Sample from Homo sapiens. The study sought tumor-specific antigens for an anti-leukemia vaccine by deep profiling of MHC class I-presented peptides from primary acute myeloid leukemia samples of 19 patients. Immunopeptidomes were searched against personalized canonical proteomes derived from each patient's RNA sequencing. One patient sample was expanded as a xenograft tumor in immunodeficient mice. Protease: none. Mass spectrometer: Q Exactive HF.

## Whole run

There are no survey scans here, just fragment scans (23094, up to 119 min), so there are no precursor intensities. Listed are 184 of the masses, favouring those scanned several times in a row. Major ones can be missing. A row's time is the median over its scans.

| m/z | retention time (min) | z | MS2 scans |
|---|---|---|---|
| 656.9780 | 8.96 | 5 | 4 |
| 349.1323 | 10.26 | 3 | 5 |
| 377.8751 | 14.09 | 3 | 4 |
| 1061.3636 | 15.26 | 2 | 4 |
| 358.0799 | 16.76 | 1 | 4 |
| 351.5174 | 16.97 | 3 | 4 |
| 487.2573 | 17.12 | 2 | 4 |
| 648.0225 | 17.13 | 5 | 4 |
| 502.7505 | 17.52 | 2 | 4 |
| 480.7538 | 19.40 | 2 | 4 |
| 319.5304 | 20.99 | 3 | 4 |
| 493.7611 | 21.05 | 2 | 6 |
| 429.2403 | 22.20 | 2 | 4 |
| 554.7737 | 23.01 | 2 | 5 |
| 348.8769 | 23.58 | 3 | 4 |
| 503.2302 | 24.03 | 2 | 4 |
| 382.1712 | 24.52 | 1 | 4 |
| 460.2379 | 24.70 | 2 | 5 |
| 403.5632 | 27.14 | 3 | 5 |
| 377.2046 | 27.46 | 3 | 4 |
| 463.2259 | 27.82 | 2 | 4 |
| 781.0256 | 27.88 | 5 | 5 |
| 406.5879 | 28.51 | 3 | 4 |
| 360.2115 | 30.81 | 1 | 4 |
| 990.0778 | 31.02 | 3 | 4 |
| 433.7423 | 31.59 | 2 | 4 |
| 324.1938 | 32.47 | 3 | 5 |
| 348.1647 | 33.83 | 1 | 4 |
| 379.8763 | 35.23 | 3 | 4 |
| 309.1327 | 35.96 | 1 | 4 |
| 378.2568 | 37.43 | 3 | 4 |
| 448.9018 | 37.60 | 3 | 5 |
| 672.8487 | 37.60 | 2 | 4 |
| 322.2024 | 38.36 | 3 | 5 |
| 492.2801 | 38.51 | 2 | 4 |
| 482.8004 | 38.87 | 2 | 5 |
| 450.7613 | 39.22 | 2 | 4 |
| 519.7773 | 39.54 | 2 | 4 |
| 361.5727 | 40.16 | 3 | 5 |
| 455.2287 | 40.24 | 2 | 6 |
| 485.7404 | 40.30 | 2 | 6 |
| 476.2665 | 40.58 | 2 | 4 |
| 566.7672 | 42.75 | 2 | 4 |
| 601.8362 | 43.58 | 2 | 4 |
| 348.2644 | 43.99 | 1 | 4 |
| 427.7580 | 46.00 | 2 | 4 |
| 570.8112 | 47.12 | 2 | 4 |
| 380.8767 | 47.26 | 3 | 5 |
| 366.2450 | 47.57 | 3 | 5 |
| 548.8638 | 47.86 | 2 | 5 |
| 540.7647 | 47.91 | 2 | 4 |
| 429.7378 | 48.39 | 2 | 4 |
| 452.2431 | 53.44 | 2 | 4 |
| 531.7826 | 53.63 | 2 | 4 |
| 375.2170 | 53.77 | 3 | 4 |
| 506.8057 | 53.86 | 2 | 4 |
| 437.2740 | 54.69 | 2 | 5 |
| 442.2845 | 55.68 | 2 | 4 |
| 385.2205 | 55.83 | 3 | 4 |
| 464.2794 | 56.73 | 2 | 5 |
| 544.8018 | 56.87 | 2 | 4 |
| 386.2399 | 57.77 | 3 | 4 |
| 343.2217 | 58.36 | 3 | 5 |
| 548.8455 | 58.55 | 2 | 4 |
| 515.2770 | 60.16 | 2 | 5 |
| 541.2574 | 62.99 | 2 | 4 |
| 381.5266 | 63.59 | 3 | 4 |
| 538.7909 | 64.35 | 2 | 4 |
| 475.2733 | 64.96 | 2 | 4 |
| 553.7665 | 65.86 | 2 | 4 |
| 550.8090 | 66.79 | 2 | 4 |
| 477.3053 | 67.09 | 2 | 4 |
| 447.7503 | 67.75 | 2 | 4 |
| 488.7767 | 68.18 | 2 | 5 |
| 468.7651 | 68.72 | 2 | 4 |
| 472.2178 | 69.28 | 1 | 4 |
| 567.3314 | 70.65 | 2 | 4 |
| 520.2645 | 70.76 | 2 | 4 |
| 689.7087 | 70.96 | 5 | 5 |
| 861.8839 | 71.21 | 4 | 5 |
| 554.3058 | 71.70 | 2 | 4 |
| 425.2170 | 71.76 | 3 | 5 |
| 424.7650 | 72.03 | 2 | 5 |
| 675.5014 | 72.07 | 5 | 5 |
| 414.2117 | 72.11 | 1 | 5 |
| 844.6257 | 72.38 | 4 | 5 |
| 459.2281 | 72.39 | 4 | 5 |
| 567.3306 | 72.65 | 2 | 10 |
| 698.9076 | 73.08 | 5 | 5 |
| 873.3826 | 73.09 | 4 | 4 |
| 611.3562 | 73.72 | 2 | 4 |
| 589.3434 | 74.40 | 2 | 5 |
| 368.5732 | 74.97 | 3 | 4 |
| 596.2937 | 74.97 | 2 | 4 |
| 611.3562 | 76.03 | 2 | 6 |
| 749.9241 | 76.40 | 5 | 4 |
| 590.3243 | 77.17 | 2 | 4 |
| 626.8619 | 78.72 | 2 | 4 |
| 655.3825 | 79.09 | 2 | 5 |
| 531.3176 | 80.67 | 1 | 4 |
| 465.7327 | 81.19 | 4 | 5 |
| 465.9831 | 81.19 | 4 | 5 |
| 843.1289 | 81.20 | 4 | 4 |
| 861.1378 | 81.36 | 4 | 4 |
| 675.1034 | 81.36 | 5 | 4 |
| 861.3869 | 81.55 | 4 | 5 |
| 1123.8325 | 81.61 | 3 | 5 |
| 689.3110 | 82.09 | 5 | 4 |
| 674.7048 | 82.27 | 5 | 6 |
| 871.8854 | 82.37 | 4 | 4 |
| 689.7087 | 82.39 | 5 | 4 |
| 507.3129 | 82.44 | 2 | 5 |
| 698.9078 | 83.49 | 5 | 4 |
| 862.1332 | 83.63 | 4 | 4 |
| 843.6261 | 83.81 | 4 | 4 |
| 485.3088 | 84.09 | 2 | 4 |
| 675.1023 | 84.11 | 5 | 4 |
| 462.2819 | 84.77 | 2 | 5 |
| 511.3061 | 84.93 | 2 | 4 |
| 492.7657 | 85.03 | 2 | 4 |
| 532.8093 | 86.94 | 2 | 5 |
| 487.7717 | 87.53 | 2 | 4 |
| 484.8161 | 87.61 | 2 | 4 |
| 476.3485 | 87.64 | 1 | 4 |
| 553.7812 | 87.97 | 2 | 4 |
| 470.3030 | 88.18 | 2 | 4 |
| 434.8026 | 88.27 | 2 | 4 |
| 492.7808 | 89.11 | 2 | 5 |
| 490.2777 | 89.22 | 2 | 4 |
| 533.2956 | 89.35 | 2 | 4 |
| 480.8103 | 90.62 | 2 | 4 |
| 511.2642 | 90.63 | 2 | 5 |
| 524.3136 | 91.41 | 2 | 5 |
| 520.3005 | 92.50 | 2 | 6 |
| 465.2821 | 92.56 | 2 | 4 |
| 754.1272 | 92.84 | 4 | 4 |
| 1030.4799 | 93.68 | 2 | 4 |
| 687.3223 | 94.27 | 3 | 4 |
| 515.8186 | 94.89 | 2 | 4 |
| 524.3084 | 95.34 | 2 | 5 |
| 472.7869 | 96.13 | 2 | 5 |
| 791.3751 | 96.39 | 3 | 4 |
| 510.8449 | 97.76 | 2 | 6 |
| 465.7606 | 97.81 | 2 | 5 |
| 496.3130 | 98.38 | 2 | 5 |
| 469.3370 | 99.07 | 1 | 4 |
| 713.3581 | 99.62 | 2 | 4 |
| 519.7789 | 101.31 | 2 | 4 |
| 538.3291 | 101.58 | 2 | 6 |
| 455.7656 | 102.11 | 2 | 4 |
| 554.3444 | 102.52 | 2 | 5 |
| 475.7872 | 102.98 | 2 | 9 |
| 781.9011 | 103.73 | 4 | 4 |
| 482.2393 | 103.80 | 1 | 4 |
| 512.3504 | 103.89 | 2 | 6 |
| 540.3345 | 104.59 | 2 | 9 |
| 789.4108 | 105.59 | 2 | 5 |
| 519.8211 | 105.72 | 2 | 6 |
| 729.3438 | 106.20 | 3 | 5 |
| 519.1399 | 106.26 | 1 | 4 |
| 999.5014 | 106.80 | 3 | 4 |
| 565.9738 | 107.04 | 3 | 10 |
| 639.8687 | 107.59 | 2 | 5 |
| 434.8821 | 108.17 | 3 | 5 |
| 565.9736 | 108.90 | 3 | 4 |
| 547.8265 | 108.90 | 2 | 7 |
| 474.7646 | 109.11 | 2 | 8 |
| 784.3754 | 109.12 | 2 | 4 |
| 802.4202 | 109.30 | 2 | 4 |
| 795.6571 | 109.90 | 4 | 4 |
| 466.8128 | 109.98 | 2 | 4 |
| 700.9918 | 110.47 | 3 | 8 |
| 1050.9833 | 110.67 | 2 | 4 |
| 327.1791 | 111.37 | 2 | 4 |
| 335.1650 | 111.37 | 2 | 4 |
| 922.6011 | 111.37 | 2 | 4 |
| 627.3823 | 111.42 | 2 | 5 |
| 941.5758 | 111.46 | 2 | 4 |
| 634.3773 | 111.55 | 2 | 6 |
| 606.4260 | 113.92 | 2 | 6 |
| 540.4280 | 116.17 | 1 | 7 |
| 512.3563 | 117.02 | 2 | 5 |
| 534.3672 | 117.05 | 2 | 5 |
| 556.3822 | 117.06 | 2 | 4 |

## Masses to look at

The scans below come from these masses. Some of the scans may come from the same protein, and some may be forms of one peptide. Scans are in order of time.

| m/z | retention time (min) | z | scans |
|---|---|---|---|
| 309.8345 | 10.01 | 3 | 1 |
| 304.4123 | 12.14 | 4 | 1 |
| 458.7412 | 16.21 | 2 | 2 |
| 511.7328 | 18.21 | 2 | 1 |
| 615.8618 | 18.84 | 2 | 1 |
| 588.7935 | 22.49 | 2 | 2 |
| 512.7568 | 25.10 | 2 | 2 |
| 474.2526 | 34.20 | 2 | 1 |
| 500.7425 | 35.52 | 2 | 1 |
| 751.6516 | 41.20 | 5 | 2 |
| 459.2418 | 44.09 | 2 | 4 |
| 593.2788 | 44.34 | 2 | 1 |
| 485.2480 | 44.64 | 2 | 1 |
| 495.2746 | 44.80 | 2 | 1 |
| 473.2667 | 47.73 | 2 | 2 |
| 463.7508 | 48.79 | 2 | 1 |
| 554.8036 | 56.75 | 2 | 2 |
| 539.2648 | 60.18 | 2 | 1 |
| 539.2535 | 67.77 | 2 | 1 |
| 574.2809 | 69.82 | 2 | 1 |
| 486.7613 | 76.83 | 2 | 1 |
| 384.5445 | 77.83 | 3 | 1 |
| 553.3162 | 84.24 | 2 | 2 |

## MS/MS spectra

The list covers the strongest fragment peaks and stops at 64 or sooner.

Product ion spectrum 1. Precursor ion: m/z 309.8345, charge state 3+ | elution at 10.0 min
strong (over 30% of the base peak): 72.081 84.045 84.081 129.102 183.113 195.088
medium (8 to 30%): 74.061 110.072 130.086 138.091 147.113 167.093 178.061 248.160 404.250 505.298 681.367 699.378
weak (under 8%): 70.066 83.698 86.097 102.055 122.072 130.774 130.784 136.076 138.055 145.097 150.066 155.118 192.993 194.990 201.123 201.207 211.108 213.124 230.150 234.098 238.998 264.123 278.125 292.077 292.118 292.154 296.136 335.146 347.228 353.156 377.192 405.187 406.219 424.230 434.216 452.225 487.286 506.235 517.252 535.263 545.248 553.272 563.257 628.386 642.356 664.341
ID: EVGHTGVTK
P(correct): 99%
Protein: Phosphorylase b kinase regulatory subunit alpha, liver isoform (PHKA2, P46019)
Matched peaks:
| m/z | ion |
|---|---|
| 147.113 | y1 |
| 74.061 | y1²⁺ |
| 248.160 | y2 |
| 347.228 | y3 |
| 404.250 | y4 |
| 505.298 | y5 |
| 642.356 | y6 |
| 699.378 | y7 |
| 129.102 | y1-H2O |
| 130.086 | y1-NH3 |
| 230.150 | y2-H2O |
| 487.286 | y5-H2O |
| 681.367 | y7-H2O |
| 211.108 | b2-H2O |
| 405.187 | b4-H2O |
| 506.235 | b5-H2O |
| 563.257 | b6-H2O |
| 102.055 | a1 |
| 201.123 | a2 |
| 278.125 | GHT-H2O internal |
| 296.136 | GHT internal |
| 353.156 | GHTG internal |
| 72.081 | imm V |
| 84.045 | imm E-H2O |
| 84.081 | imm K-NH3 |
| 110.072 | imm H |

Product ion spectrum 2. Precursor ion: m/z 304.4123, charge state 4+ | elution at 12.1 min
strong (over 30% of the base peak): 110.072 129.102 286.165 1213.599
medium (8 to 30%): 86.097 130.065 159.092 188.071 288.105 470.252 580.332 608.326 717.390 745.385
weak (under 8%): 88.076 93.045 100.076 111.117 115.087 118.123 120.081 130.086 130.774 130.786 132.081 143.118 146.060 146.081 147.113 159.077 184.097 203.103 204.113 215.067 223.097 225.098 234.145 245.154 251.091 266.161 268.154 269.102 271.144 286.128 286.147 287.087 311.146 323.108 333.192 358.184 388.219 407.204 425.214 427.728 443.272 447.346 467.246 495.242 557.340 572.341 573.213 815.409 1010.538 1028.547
ID: HSRNLHHKW
P(correct): 99%
Protein: Phosphatidylinositol-3,5-bisphosphate 3-phosphatase MTMR3 (MTMR3, Q13615)
Matched peaks:
| m/z | ion |
|---|---|
| 333.192 | y2 |
| 470.252 | y3 |
| 225.098 | b2 |
| 495.242 | b4 |
| 608.326 | b5 |
| 745.385 | b6 |
| 1010.538 | b8 |
| 467.246 | a4 |
| 580.332 | a5 |
| 717.390 | a6 |
| 358.184 | SRN internal |
| 86.097 | imm L/I |
| 110.072 | imm H |
| 159.092 | imm W |

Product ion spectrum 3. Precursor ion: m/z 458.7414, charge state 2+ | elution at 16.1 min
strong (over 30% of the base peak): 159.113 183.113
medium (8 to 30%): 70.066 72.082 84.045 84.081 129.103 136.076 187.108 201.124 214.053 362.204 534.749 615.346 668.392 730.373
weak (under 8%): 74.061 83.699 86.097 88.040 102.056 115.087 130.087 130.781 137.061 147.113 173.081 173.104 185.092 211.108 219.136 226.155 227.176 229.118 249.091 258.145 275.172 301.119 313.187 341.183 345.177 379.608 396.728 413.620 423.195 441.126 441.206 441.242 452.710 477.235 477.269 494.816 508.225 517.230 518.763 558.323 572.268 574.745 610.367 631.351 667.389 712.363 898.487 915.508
ID: SVDGPVSQK
P(correct): 99%
Protein: Sentrin-specific protease 5 (SENP5, Q96HI0)
Matched peaks:
| m/z | ion |
|---|---|
| 147.113 | y1 |
| 275.172 | y2 |
| 362.204 | y3 |
| 558.323 | y5 |
| 615.346 | y6 |
| 730.373 | y7 |
| 187.108 | b2 |
| 129.103 | y1-H2O |
| 130.087 | y1-NH3 |
| 258.145 | y2-NH3 |
| 345.177 | y3-NH3 |
| 712.363 | y7-H2O |
| 159.113 | a2 |
| 341.183 | GPVS internal |
| 70.066 | imm P |
| 72.082 | imm V |
| 84.045 | imm Q-NH3 |
| 84.081 | imm K-NH3 |
| 88.040 | imm D |

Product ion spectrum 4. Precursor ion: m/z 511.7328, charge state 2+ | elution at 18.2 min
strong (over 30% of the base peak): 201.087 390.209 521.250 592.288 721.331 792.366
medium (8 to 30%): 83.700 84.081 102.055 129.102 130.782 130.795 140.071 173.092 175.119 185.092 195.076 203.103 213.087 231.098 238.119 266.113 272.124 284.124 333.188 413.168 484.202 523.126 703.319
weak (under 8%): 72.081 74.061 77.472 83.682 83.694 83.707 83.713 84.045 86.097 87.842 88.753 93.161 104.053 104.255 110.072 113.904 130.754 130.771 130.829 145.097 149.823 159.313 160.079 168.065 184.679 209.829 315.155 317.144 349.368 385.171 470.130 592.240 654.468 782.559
ID: ETAEAMGSAR
P(correct): 99%
Protein: Apolipoprotein B receptor (APOBR, Q0VD83)
Matched peaks:
| m/z | ion |
|---|---|
| 175.119 | y1 |
| 333.188 | y3 |
| 390.209 | y4 |
| 521.250 | y5 |
| 592.288 | y6 |
| 721.331 | y7 |
| 792.366 | y8 |
| 231.098 | b2 |
| 703.319 | y7-H2O |
| 213.087 | b2-H2O |
| 284.124 | b3-H2O |
| 413.168 | b4-H2O |
| 484.202 | b5-H2O |
| 102.055 | a1 |
| 203.103 | a2 |
| 145.097 | TA-CO internal |
| 173.092 | TA internal |
| 201.087 | AE internal |
| 272.124 | AEA internal |
| 74.061 | imm T |
| 84.045 | imm E-H2O |
| 104.053 | imm M |

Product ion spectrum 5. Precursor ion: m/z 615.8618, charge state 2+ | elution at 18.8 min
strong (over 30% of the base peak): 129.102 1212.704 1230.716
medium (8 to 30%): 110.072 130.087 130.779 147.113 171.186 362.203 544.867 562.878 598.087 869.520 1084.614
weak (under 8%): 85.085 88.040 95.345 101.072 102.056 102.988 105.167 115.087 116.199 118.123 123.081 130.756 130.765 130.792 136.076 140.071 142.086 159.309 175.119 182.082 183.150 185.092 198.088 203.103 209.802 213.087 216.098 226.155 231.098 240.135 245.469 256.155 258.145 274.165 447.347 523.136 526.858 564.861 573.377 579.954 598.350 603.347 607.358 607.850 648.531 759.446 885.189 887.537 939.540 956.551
ID: ETLKRLQSQK
P(correct): 99%
Protein: Dynein light chain roadblock-type 1 (DYNLRB1, Q9NP97)
Matched peaks:
| m/z | ion |
|---|---|
| 147.113 | y1 |
| 362.203 | y3 |
| 603.347 | y5 |
| 759.446 | y6 |
| 887.537 | y7 |
| 231.098 | b2 |
| 869.520 | b7 |
| 956.551 | b8 |
| 1084.614 | b9 |
| 129.102 | y1-H2O |
| 130.087 | y1-NH3 |
| 258.145 | y2-NH3 |
| 213.087 | b2-H2O |
| 102.056 | a1 |
| 203.103 | a2 |
| 1230.716 | prec |
| 101.072 | imm Q |

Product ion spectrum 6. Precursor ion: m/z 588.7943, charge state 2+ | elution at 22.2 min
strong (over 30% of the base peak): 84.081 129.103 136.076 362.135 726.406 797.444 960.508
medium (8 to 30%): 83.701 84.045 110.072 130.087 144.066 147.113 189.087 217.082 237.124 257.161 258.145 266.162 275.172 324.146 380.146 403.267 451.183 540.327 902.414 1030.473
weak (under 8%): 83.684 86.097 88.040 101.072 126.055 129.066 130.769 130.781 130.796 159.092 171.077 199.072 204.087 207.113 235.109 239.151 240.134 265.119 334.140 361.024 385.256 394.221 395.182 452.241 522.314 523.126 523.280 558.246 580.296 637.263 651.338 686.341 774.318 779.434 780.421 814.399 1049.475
ID: DTYAWHKQK
P(correct): 99%
Protein: Phosphatidylinositol 3,4,5-trisphosphate 5-phosphatase 2 (INPPL1, O15357)
Matched peaks:
| m/z | ion |
|---|---|
| 147.113 | y1 |
| 275.172 | y2 |
| 403.267 | y3 |
| 540.327 | y4 |
| 726.406 | y5 |
| 797.444 | y6 |
| 960.508 | y7 |
| 217.082 | b2 |
| 380.146 | b3 |
| 451.183 | b4 |
| 637.263 | b5 |
| 774.318 | b6 |
| 902.414 | b7 |
| 1030.473 | b8 |
| 129.103 | y1-H2O |
| 130.087 | y1-NH3 |
| 257.161 | y2-H2O |
| 258.145 | y2-NH3 |
| 385.256 | y3-H2O |
| 522.314 | y4-H2O |
| 780.421 | y6-NH3 |
| 199.072 | b2-H2O |
| 362.135 | b3-H2O |
| 88.040 | a1 |
| 189.087 | a2 |
| 207.113 | YA-CO internal |
| 235.109 | YA internal |
| 237.124 | TY-CO internal |
| 265.119 | TY internal |
| 266.162 | HK internal |
| 324.146 | WH internal |
| 394.221 | HKQ internal |
| 395.182 | AWH internal |
| 452.241 | WHK internal |
| 523.280 | AWHK internal |
| 558.246 | YAWH internal |
| 84.045 | imm Q-NH3 |
| 84.081 | imm K-NH3 |
| 101.072 | imm Q |
| 110.072 | imm H |
| 136.076 | imm Y |
| 159.092 | imm W |

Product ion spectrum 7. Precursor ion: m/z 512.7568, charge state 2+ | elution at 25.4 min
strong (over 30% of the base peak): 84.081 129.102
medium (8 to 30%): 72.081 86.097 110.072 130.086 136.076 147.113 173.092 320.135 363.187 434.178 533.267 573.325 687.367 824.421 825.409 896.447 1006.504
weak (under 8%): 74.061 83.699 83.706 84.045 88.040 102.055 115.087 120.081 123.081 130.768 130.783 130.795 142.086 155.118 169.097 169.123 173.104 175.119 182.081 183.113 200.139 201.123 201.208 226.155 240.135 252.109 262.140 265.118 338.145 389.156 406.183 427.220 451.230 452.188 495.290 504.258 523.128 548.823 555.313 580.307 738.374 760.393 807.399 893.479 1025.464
ID: EAHNPLTDK
P(correct): 99%
Protein: Metastasis-associated protein MTA1 (MTA1, Q13330)
Matched peaks:
| m/z | ion |
|---|---|
| 147.113 | y1 |
| 262.140 | y2 |
| 363.187 | y3 |
| 573.325 | y5 |
| 687.367 | y6 |
| 824.421 | y7 |
| 338.145 | b3 |
| 452.188 | b4 |
| 129.102 | y1-H2O |
| 130.086 | y1-NH3 |
| 555.313 | y5-H2O |
| 807.399 | y7-NH3 |
| 320.135 | b3-H2O |
| 434.178 | b4-H2O |
| 102.055 | a1 |
| 173.092 | a2 |
| 427.220 | PLTD internal |
| 74.061 | imm T |
| 84.045 | imm E-H2O |
| 84.081 | imm K-NH3 |
| 86.097 | imm L/I |
| 88.040 | imm D |
| 110.072 | imm H |

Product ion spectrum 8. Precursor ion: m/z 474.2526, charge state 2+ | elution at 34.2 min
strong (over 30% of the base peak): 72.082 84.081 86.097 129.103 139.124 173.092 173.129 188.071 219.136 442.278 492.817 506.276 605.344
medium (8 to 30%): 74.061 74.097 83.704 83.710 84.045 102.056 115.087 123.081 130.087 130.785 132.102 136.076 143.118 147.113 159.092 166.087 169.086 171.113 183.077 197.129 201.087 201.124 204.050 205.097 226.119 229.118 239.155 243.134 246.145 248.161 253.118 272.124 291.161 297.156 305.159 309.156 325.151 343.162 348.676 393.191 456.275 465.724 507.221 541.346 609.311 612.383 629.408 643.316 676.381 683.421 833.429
ID: EAAAVLM[+15.9949]AR
P(correct): 99%
Protein: Protein transport protein Sec23B (SEC23B, Q15437)
Matched peaks:
| m/z | ion |
|---|---|
| 393.191 | y3 |
| 506.276 | y4 |
| 605.344 | y5 |
| 676.381 | y6 |
| 201.087 | b2 |
| 272.124 | b3 |
| 343.162 | b4 |
| 442.278 | y4-CH4SO |
| 541.346 | y5-CH4SO |
| 612.383 | y6-CH4SO |
| 683.421 | y7-CH4SO |
| 183.077 | b2-H2O |
| 325.151 | b4-H2O |
| 102.056 | a1 |
| 173.092 | a2 |
| 72.082 | imm V |
| 84.045 | imm E-H2O |
| 86.097 | imm L/I |

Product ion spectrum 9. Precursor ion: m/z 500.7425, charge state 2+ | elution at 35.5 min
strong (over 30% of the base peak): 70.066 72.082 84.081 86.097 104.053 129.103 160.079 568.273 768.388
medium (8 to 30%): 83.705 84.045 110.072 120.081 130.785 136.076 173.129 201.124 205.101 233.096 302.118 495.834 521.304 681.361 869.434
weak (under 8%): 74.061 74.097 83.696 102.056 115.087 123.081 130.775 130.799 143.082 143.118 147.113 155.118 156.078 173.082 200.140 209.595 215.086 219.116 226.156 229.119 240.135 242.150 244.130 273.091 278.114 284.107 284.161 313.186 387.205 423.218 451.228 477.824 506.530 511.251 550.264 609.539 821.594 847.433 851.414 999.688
ID: MTSLGSYNK
P(correct): 99%
Protein: Sodium- and chloride-dependent taurine transporter (SLC6A6, P31641)
Matched peaks:
| m/z | ion |
|---|---|
| 147.113 | y1 |
| 511.251 | y4 |
| 568.273 | y5 |
| 681.361 | y6 |
| 768.388 | y7 |
| 869.434 | y8 |
| 233.096 | b2 |
| 129.103 | y1-H2O |
| 244.130 | y2-NH3 |
| 550.264 | y5-H2O |
| 215.086 | b2-H2O |
| 302.118 | b3-H2O |
| 205.101 | a2 |
| 74.061 | imm T |
| 84.081 | imm K-NH3 |
| 86.097 | imm L/I |
| 104.053 | imm M |
| 136.076 | imm Y |

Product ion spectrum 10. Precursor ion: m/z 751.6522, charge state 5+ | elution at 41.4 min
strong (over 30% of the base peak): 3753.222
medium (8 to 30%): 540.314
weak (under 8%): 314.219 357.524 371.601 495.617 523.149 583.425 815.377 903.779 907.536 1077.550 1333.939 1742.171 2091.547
ID: not identified

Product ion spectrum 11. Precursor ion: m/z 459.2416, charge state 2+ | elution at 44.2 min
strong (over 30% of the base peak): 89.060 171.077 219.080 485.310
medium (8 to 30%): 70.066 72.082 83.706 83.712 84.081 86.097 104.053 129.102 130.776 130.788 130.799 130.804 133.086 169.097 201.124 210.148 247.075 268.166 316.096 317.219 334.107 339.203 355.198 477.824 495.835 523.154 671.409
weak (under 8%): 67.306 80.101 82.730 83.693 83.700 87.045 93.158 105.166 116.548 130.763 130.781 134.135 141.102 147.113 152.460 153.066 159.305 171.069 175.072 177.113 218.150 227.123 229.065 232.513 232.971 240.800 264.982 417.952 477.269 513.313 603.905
ID: DMSVPAVAK
P(correct): 99%
Protein: Lon protease homolog 2, peroxisomal (LONP2, Q86WA8)
Matched peaks:
| m/z | ion |
|---|---|
| 147.113 | y1 |
| 218.150 | y2 |
| 317.219 | y3 |
| 485.310 | y5 |
| 671.409 | y7 |
| 247.075 | b2 |
| 334.107 | b3 |
| 129.102 | y1-H2O |
| 201.124 | y2-NH3 |
| 229.065 | b2-H2O |
| 316.096 | b3-H2O |
| 219.080 | a2 |
| 268.166 | VPA internal |
| 339.203 | PAVA internal |
| 355.198 | SVPA internal |
| 70.066 | imm P |
| 72.082 | imm V |
| 84.081 | imm K-NH3 |
| 104.053 | imm M |

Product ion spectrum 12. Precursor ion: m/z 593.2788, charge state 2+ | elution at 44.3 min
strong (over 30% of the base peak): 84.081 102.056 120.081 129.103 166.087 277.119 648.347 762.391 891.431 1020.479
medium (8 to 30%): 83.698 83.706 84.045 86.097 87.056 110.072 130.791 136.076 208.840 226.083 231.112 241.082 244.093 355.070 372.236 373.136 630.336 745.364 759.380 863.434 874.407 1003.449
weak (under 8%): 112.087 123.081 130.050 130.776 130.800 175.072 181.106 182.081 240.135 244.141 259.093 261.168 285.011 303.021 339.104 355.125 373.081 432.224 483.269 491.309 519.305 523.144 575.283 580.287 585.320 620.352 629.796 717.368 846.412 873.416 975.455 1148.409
ID: RSKFENEEF
P(correct): 99%
Protein: Core-binding factor subunit beta (CBFB, Q13951)
Matched peaks:
| m/z | ion |
|---|---|
| 166.087 | y1 |
| 244.141 | b2 |
| 372.236 | b3 |
| 519.305 | b4 |
| 648.347 | b5 |
| 762.391 | b6 |
| 891.431 | b7 |
| 1020.479 | b8 |
| 277.119 | y2-H2O |
| 630.336 | b5-H2O |
| 745.364 | b6-NH3 |
| 873.416 | b7-H2O |
| 874.407 | b7-NH3 |
| 1003.449 | b8-NH3 |
| 491.309 | a4 |
| 620.352 | a5 |
| 863.434 | a7 |
| 226.083 | EN-H2O internal |
| 241.082 | EE-H2O internal |
| 244.093 | EN internal |
| 259.093 | EE internal |
| 355.125 | ENE-H2O internal |
| 373.136 | ENE internal |
| 84.045 | imm E-H2O |
| 84.081 | imm K-NH3 |
| 87.056 | imm N |
| 102.056 | imm E |
| 112.087 | imm R-NH3 |
| 120.081 | imm F |

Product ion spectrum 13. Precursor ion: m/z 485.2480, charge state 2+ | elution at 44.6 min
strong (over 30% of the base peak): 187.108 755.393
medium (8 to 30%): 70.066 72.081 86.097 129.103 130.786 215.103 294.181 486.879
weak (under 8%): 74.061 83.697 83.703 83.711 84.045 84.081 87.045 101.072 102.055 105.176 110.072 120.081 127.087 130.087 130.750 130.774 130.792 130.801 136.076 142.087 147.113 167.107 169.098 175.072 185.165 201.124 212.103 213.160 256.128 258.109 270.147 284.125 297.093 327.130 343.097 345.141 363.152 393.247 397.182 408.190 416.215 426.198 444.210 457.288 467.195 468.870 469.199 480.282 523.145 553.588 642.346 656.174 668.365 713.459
ID: DVSSTSVFK
P(correct): 99%
Protein: Protein Niban 2 (NIBAN2, Q96TA1)
Matched peaks:
| m/z | ion |
|---|---|
| 147.113 | y1 |
| 294.181 | y2 |
| 393.247 | y3 |
| 480.282 | y4 |
| 668.365 | y6 |
| 755.393 | y7 |
| 215.103 | b2 |
| 129.103 | y1-H2O |
| 130.087 | y1-NH3 |
| 284.125 | b3-H2O |
| 187.108 | a2 |
| 175.072 | SS internal |
| 363.152 | SSTS internal |
| 72.081 | imm V |
| 74.061 | imm T |
| 84.081 | imm K-NH3 |
| 120.081 | imm F |

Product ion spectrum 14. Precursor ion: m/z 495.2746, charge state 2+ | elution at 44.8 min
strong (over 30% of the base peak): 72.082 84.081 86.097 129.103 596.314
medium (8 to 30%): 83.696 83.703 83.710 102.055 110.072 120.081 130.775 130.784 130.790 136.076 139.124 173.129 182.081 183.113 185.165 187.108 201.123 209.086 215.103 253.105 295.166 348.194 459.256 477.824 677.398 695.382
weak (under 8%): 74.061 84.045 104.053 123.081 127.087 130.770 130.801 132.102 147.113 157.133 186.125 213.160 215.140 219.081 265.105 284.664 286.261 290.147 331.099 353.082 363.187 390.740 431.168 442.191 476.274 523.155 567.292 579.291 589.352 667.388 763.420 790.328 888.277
ID: KGSSVHVLY
P(correct): 98%
Protein: Lysosomal alpha-mannosidase (MAN2B1, O00754)
Matched peaks:
| m/z | ion |
|---|---|
| 182.081 | y1 |
| 295.166 | y2 |
| 186.125 | b2 |
| 459.256 | b5 |
| 596.314 | b6 |
| 695.382 | b7 |
| 348.194 | b7²⁺ |
| 579.291 | b6-NH3 |
| 290.147 | b6-NH3²⁺ |
| 667.388 | a7 |
| 185.165 | VL-CO internal |
| 187.108 | SV internal |
| 213.160 | VL internal |
| 72.082 | imm V |
| 84.081 | imm K-NH3 |
| 86.097 | imm L/I |
| 110.072 | imm H |
| 136.076 | imm Y |

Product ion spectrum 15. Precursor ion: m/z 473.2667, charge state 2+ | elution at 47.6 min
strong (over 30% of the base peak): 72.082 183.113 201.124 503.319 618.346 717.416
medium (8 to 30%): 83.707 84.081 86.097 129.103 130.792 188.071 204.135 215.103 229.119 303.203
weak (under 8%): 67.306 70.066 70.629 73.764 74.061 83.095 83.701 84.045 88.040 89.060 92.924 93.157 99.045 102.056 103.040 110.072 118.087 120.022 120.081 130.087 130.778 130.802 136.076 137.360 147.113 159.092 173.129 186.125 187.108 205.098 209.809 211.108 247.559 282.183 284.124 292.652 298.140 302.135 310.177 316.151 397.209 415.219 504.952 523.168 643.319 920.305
ID: EVVDSLVGK
P(correct): 99%
Protein: Spindlin-1 (SPIN1, Q9Y657) (or a close relative)
Matched peaks:
| m/z | ion |
|---|---|
| 147.113 | y1 |
| 204.135 | y2 |
| 303.203 | y3 |
| 503.319 | y5 |
| 618.346 | y6 |
| 717.416 | y7 |
| 229.119 | b2 |
| 129.103 | y1-H2O |
| 130.087 | y1-NH3 |
| 186.125 | y2-H2O |
| 187.108 | y2-NH3 |
| 211.108 | b2-H2O |
| 310.177 | b3-H2O |
| 102.056 | a1 |
| 201.124 | a2 |
| 215.103 | VD internal |
| 284.124 | VDS-H2O internal |
| 298.140 | DSL-H2O internal |
| 302.135 | VDS internal |
| 316.151 | DSL internal |
| 415.219 | VDSL internal |
| 72.082 | imm V |
| 84.045 | imm E-H2O |
| 84.081 | imm K-NH3 |
| 86.097 | imm L/I |
| 88.040 | imm D |

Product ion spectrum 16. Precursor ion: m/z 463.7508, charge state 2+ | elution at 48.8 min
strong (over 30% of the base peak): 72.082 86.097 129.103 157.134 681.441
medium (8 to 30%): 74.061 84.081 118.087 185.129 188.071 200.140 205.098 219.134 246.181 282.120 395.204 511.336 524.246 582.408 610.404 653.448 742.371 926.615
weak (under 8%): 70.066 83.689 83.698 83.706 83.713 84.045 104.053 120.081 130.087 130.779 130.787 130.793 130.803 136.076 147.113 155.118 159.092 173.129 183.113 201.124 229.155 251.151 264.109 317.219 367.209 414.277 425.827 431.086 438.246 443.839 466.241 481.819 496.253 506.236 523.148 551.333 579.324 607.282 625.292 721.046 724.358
ID: ALSGHLETV
P(correct): 75%
Protein: Annexin A2 (ANXA2, P07355) (or a close relative), if the peptide is right
Matched peaks:
| m/z | ion |
|---|---|
| 118.087 | y1 |
| 219.134 | y2 |
| 742.371 | y7 |
| 185.129 | b2 |
| 466.241 | b5 |
| 579.324 | b6 |
| 201.124 | y2-H2O |
| 724.358 | y7-H2O |
| 157.134 | a2 |
| 438.246 | a5 |
| 551.333 | a6 |
| 264.109 | SGH-H2O internal |
| 282.120 | SGH internal |
| 395.204 | LSGH internal |
| 72.082 | imm V |
| 74.061 | imm T |
| 84.045 | imm E-H2O |
| 86.097 | imm L/I |

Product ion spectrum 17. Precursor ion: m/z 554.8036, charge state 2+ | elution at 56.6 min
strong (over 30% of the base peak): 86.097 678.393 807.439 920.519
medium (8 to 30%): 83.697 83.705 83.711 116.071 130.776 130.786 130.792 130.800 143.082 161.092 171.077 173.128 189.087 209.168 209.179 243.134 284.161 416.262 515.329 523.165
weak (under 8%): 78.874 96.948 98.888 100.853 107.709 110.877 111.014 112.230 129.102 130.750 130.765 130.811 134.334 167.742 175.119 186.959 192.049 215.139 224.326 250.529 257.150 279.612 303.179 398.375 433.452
ID: STIEYVIQR
P(correct): 99%
Protein: Protein transport protein Sec23B (SEC23B, Q15437)
Matched peaks:
| m/z | ion |
|---|---|
| 175.119 | y1 |
| 303.179 | y2 |
| 416.262 | y3 |
| 515.329 | y4 |
| 678.393 | y5 |
| 807.439 | y6 |
| 920.519 | y7 |
| 189.087 | b2 |
| 171.077 | b2-H2O |
| 284.161 | b3-H2O |
| 161.092 | a2 |
| 215.139 | TI internal |
| 243.134 | IE internal |
| 86.097 | imm L/I |

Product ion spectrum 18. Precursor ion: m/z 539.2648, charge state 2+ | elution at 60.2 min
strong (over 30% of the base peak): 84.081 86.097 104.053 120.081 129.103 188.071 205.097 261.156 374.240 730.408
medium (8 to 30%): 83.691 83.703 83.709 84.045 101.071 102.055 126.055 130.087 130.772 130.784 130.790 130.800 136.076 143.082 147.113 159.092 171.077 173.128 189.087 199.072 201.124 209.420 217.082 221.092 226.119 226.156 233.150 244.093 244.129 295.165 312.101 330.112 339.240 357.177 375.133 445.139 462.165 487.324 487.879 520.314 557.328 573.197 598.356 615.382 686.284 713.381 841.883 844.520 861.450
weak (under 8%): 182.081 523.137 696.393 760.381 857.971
ID: ESMDQLLNK
P(correct): 99%
Protein: Ataxin-2 (ATXN2, Q99700)
Matched peaks:
| m/z | ion |
|---|---|
| 147.113 | y1 |
| 261.156 | y2 |
| 374.240 | y3 |
| 487.324 | y4 |
| 615.382 | y5 |
| 730.408 | y6 |
| 861.450 | y7 |
| 217.082 | b2 |
| 129.103 | y1-H2O |
| 130.087 | y1-NH3 |
| 244.129 | y2-NH3 |
| 598.356 | y5-NH3 |
| 713.381 | y6-NH3 |
| 199.072 | b2-H2O |
| 330.112 | b3-H2O |
| 445.139 | b4-H2O |
| 573.197 | b5-H2O |
| 686.284 | b6-H2O |
| 102.055 | a1 |
| 189.087 | a2 |
| 244.093 | DQ internal |
| 357.177 | DQL internal |
| 375.133 | MDQ internal |
| 462.165 | SMDQ internal |
| 84.045 | imm E-H2O |
| 84.081 | imm K-NH3 |
| 86.097 | imm L/I |
| 101.071 | imm Q |
| 104.053 | imm M |

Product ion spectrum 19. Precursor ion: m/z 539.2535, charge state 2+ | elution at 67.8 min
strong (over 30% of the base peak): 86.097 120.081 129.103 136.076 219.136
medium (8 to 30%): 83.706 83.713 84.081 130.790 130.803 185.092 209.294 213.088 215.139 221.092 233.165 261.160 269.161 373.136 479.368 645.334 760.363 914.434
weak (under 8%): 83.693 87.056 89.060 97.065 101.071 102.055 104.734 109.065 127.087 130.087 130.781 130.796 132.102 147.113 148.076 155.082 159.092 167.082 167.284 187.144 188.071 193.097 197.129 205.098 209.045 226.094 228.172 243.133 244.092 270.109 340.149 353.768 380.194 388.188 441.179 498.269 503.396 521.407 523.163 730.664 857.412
ID: YGPDFTQHL
P(correct): 99%
Protein: Tumor necrosis factor alpha-induced protein 8-like protein 2 (TNFAIP8L2, Q6P589)
Matched peaks:
| m/z | ion |
|---|---|
| 132.102 | y1 |
| 269.161 | y2 |
| 498.269 | y4 |
| 645.334 | y5 |
| 760.363 | y6 |
| 857.412 | y7 |
| 914.434 | y8 |
| 221.092 | b2 |
| 380.194 | y3-NH3 |
| 193.097 | a2 |
| 127.087 | GP-CO internal |
| 155.082 | GP internal |
| 185.092 | PD-CO internal |
| 213.088 | PD internal |
| 270.109 | GPD internal |
| 86.097 | imm L/I |
| 101.071 | imm Q |
| 120.081 | imm F |
| 136.076 | imm Y |

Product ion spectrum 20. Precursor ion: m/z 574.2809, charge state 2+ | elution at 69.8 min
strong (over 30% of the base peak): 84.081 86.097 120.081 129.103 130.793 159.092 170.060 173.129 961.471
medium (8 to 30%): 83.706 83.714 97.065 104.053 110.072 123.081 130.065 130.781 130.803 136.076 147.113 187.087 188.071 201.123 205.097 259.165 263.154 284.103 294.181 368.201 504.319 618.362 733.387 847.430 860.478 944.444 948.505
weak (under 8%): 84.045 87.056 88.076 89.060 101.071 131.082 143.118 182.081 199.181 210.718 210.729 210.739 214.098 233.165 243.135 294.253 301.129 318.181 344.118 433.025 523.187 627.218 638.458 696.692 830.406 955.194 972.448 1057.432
ID: WNNDNPLFK
P(correct): 99%
Protein: Integrin beta-2 (ITGB2, P05107)
Matched peaks:
| m/z | ion |
|---|---|
| 147.113 | y1 |
| 294.181 | y2 |
| 504.319 | y4 |
| 618.362 | y5 |
| 733.387 | y6 |
| 847.430 | y7 |
| 961.471 | y8 |
| 301.129 | b2 |
| 129.103 | y1-H2O |
| 830.406 | y7-NH3 |
| 944.444 | y8-NH3 |
| 284.103 | b2-NH3 |
| 627.218 | b5-NH3 |
| 344.118 | NND internal |
| 84.081 | imm K-NH3 |
| 86.097 | imm L/I |
| 87.056 | imm N |
| 120.081 | imm F |
| 159.092 | imm W |

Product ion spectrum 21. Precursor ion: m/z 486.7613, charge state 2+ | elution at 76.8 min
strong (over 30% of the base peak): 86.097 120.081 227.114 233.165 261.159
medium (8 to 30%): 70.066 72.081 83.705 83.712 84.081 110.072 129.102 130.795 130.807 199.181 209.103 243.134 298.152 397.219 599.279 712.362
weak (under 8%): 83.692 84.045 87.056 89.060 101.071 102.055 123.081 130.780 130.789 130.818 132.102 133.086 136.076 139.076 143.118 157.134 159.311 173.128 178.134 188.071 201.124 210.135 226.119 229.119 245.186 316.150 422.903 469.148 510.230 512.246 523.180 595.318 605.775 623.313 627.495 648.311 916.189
ID: FLLSDVAHA
P(correct): 99%
Protein: Zinc finger protein 644 (ZNF644, Q9H582)
Matched peaks:
| m/z | ion |
|---|---|
| 227.114 | y2 |
| 298.152 | y3 |
| 397.219 | y4 |
| 512.246 | y5 |
| 599.279 | y6 |
| 712.362 | y7 |
| 261.159 | b2 |
| 209.103 | y2-H2O |
| 233.165 | a2 |
| 173.128 | LS-CO internal |
| 201.124 | LS internal |
| 316.150 | LSD internal |
| 72.081 | imm V |
| 86.097 | imm L/I |
| 110.072 | imm H |
| 120.081 | imm F |

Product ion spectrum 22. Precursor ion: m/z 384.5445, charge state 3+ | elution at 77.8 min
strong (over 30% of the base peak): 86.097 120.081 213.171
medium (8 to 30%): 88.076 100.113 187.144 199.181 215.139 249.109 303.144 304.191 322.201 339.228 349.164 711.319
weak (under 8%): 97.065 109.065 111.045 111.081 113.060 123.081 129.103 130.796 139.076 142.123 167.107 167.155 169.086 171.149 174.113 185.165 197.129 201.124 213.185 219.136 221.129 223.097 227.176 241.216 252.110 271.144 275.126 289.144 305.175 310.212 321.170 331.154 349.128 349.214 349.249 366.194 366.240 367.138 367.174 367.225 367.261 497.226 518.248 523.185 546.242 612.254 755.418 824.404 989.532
ID: ITLIVDGHHF
P(correct): 99%
Protein: Zinc finger protein 131 (ZNF131, P52739)
Matched peaks:
| m/z | ion |
|---|---|
| 303.144 | y2 |
| 497.226 | y4 |
| 612.254 | y5 |
| 711.319 | y6 |
| 824.404 | y7 |
| 215.139 | b2 |
| 197.129 | b2-H2O |
| 310.212 | b3-H2O |
| 187.144 | a2 |
| 86.097 | imm L/I |
| 120.081 | imm F |

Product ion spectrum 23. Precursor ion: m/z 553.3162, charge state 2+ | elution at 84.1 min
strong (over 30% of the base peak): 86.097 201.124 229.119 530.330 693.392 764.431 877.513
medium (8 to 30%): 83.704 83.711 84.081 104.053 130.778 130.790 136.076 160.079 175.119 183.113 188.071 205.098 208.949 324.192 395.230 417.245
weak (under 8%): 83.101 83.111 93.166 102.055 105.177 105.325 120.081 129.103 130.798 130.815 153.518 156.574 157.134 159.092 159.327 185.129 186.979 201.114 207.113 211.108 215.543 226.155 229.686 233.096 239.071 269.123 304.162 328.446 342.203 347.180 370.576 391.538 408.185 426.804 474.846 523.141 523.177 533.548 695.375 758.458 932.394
ID: EVIAYILER
P(correct): 99%
Protein: Mediator of RNA polymerase II transcription subunit 23 (MED23, Q9ULK4)
Matched peaks:
| m/z | ion |
|---|---|
| 175.119 | y1 |
| 304.162 | y2 |
| 417.245 | y3 |
| 530.330 | y4 |
| 693.392 | y5 |
| 764.431 | y6 |
| 877.513 | y7 |
| 229.119 | b2 |
| 342.203 | b3 |
| 211.108 | b2-H2O |
| 324.192 | b3-H2O |
| 395.230 | b4-H2O |
| 102.055 | a1 |
| 201.124 | a2 |
| 157.134 | IA-CO internal |
| 185.129 | IA internal |
| 86.097 | imm L/I |
| 136.076 | imm Y |

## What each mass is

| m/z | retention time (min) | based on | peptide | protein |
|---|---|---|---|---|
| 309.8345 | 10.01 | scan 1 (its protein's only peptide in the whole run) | EVGHTGVTK | PHKA2 (rests on one peptide) |
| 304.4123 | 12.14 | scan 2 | HSRNLHHKW | MTMR3 |
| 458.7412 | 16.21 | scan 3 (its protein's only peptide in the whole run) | SVDGPVSQK | SENP5 (rests on one peptide) |
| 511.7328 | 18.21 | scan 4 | ETAEAMGSAR | APOBR |
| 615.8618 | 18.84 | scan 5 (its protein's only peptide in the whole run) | ETLKRLQSQK | DYNLRB1 (rests on one peptide) |
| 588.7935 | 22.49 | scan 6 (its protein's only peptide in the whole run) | DTYAWHKQK | INPPL1 (rests on one peptide) |
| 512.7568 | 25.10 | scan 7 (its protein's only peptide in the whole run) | EAHNPLTDK | MTA1 (rests on one peptide) |
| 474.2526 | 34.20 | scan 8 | EAAAVLM[+15.9949]AR | SEC23B |
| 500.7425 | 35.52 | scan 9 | MTSLGSYNK | SLC6A6 |
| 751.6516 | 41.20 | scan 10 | unknown | - |
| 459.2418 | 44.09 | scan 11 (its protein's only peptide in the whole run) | DMSVPAVAK | LONP2 (rests on one peptide) |
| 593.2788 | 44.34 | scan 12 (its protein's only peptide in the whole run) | RSKFENEEF | CBFB (rests on one peptide) |
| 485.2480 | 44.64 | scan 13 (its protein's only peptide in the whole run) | DVSSTSVFK | NIBAN2 (rests on one peptide) |
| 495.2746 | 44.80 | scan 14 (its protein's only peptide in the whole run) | KGSSVHVLY | MAN2B1 (rests on one peptide) |
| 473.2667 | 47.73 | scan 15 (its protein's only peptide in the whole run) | EVVDSLVGK | SPIN1 (or a close relative) (rests on one peptide) |
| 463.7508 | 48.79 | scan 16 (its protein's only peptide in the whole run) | ALSGHLETV (uncertain) | ANXA2 (or a close relative), if the peptide is right (rests on one peptide) |
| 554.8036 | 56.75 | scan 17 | STIEYVIQR | SEC23B |
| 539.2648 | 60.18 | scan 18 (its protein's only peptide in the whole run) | ESMDQLLNK | ATXN2 (rests on one peptide) |
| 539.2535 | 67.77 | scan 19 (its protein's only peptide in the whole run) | YGPDFTQHL | TNFAIP8L2 (rests on one peptide) |
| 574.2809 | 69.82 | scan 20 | WNNDNPLFK | ITGB2 |
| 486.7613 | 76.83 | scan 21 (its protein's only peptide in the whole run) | FLLSDVAHA | ZNF644 (rests on one peptide) |
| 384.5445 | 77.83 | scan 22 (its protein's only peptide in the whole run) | ITLIVDGHHF | ZNF131 (rests on one peptide) |
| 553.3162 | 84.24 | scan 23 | EVIAYILER | MED23 |

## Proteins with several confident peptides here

- Scans 8 and 17: 2 peptides of Protein transport protein Sec23B (SEC23B, Q15437). These scans cover residues 115-123 and 522-530 of its 767 residues.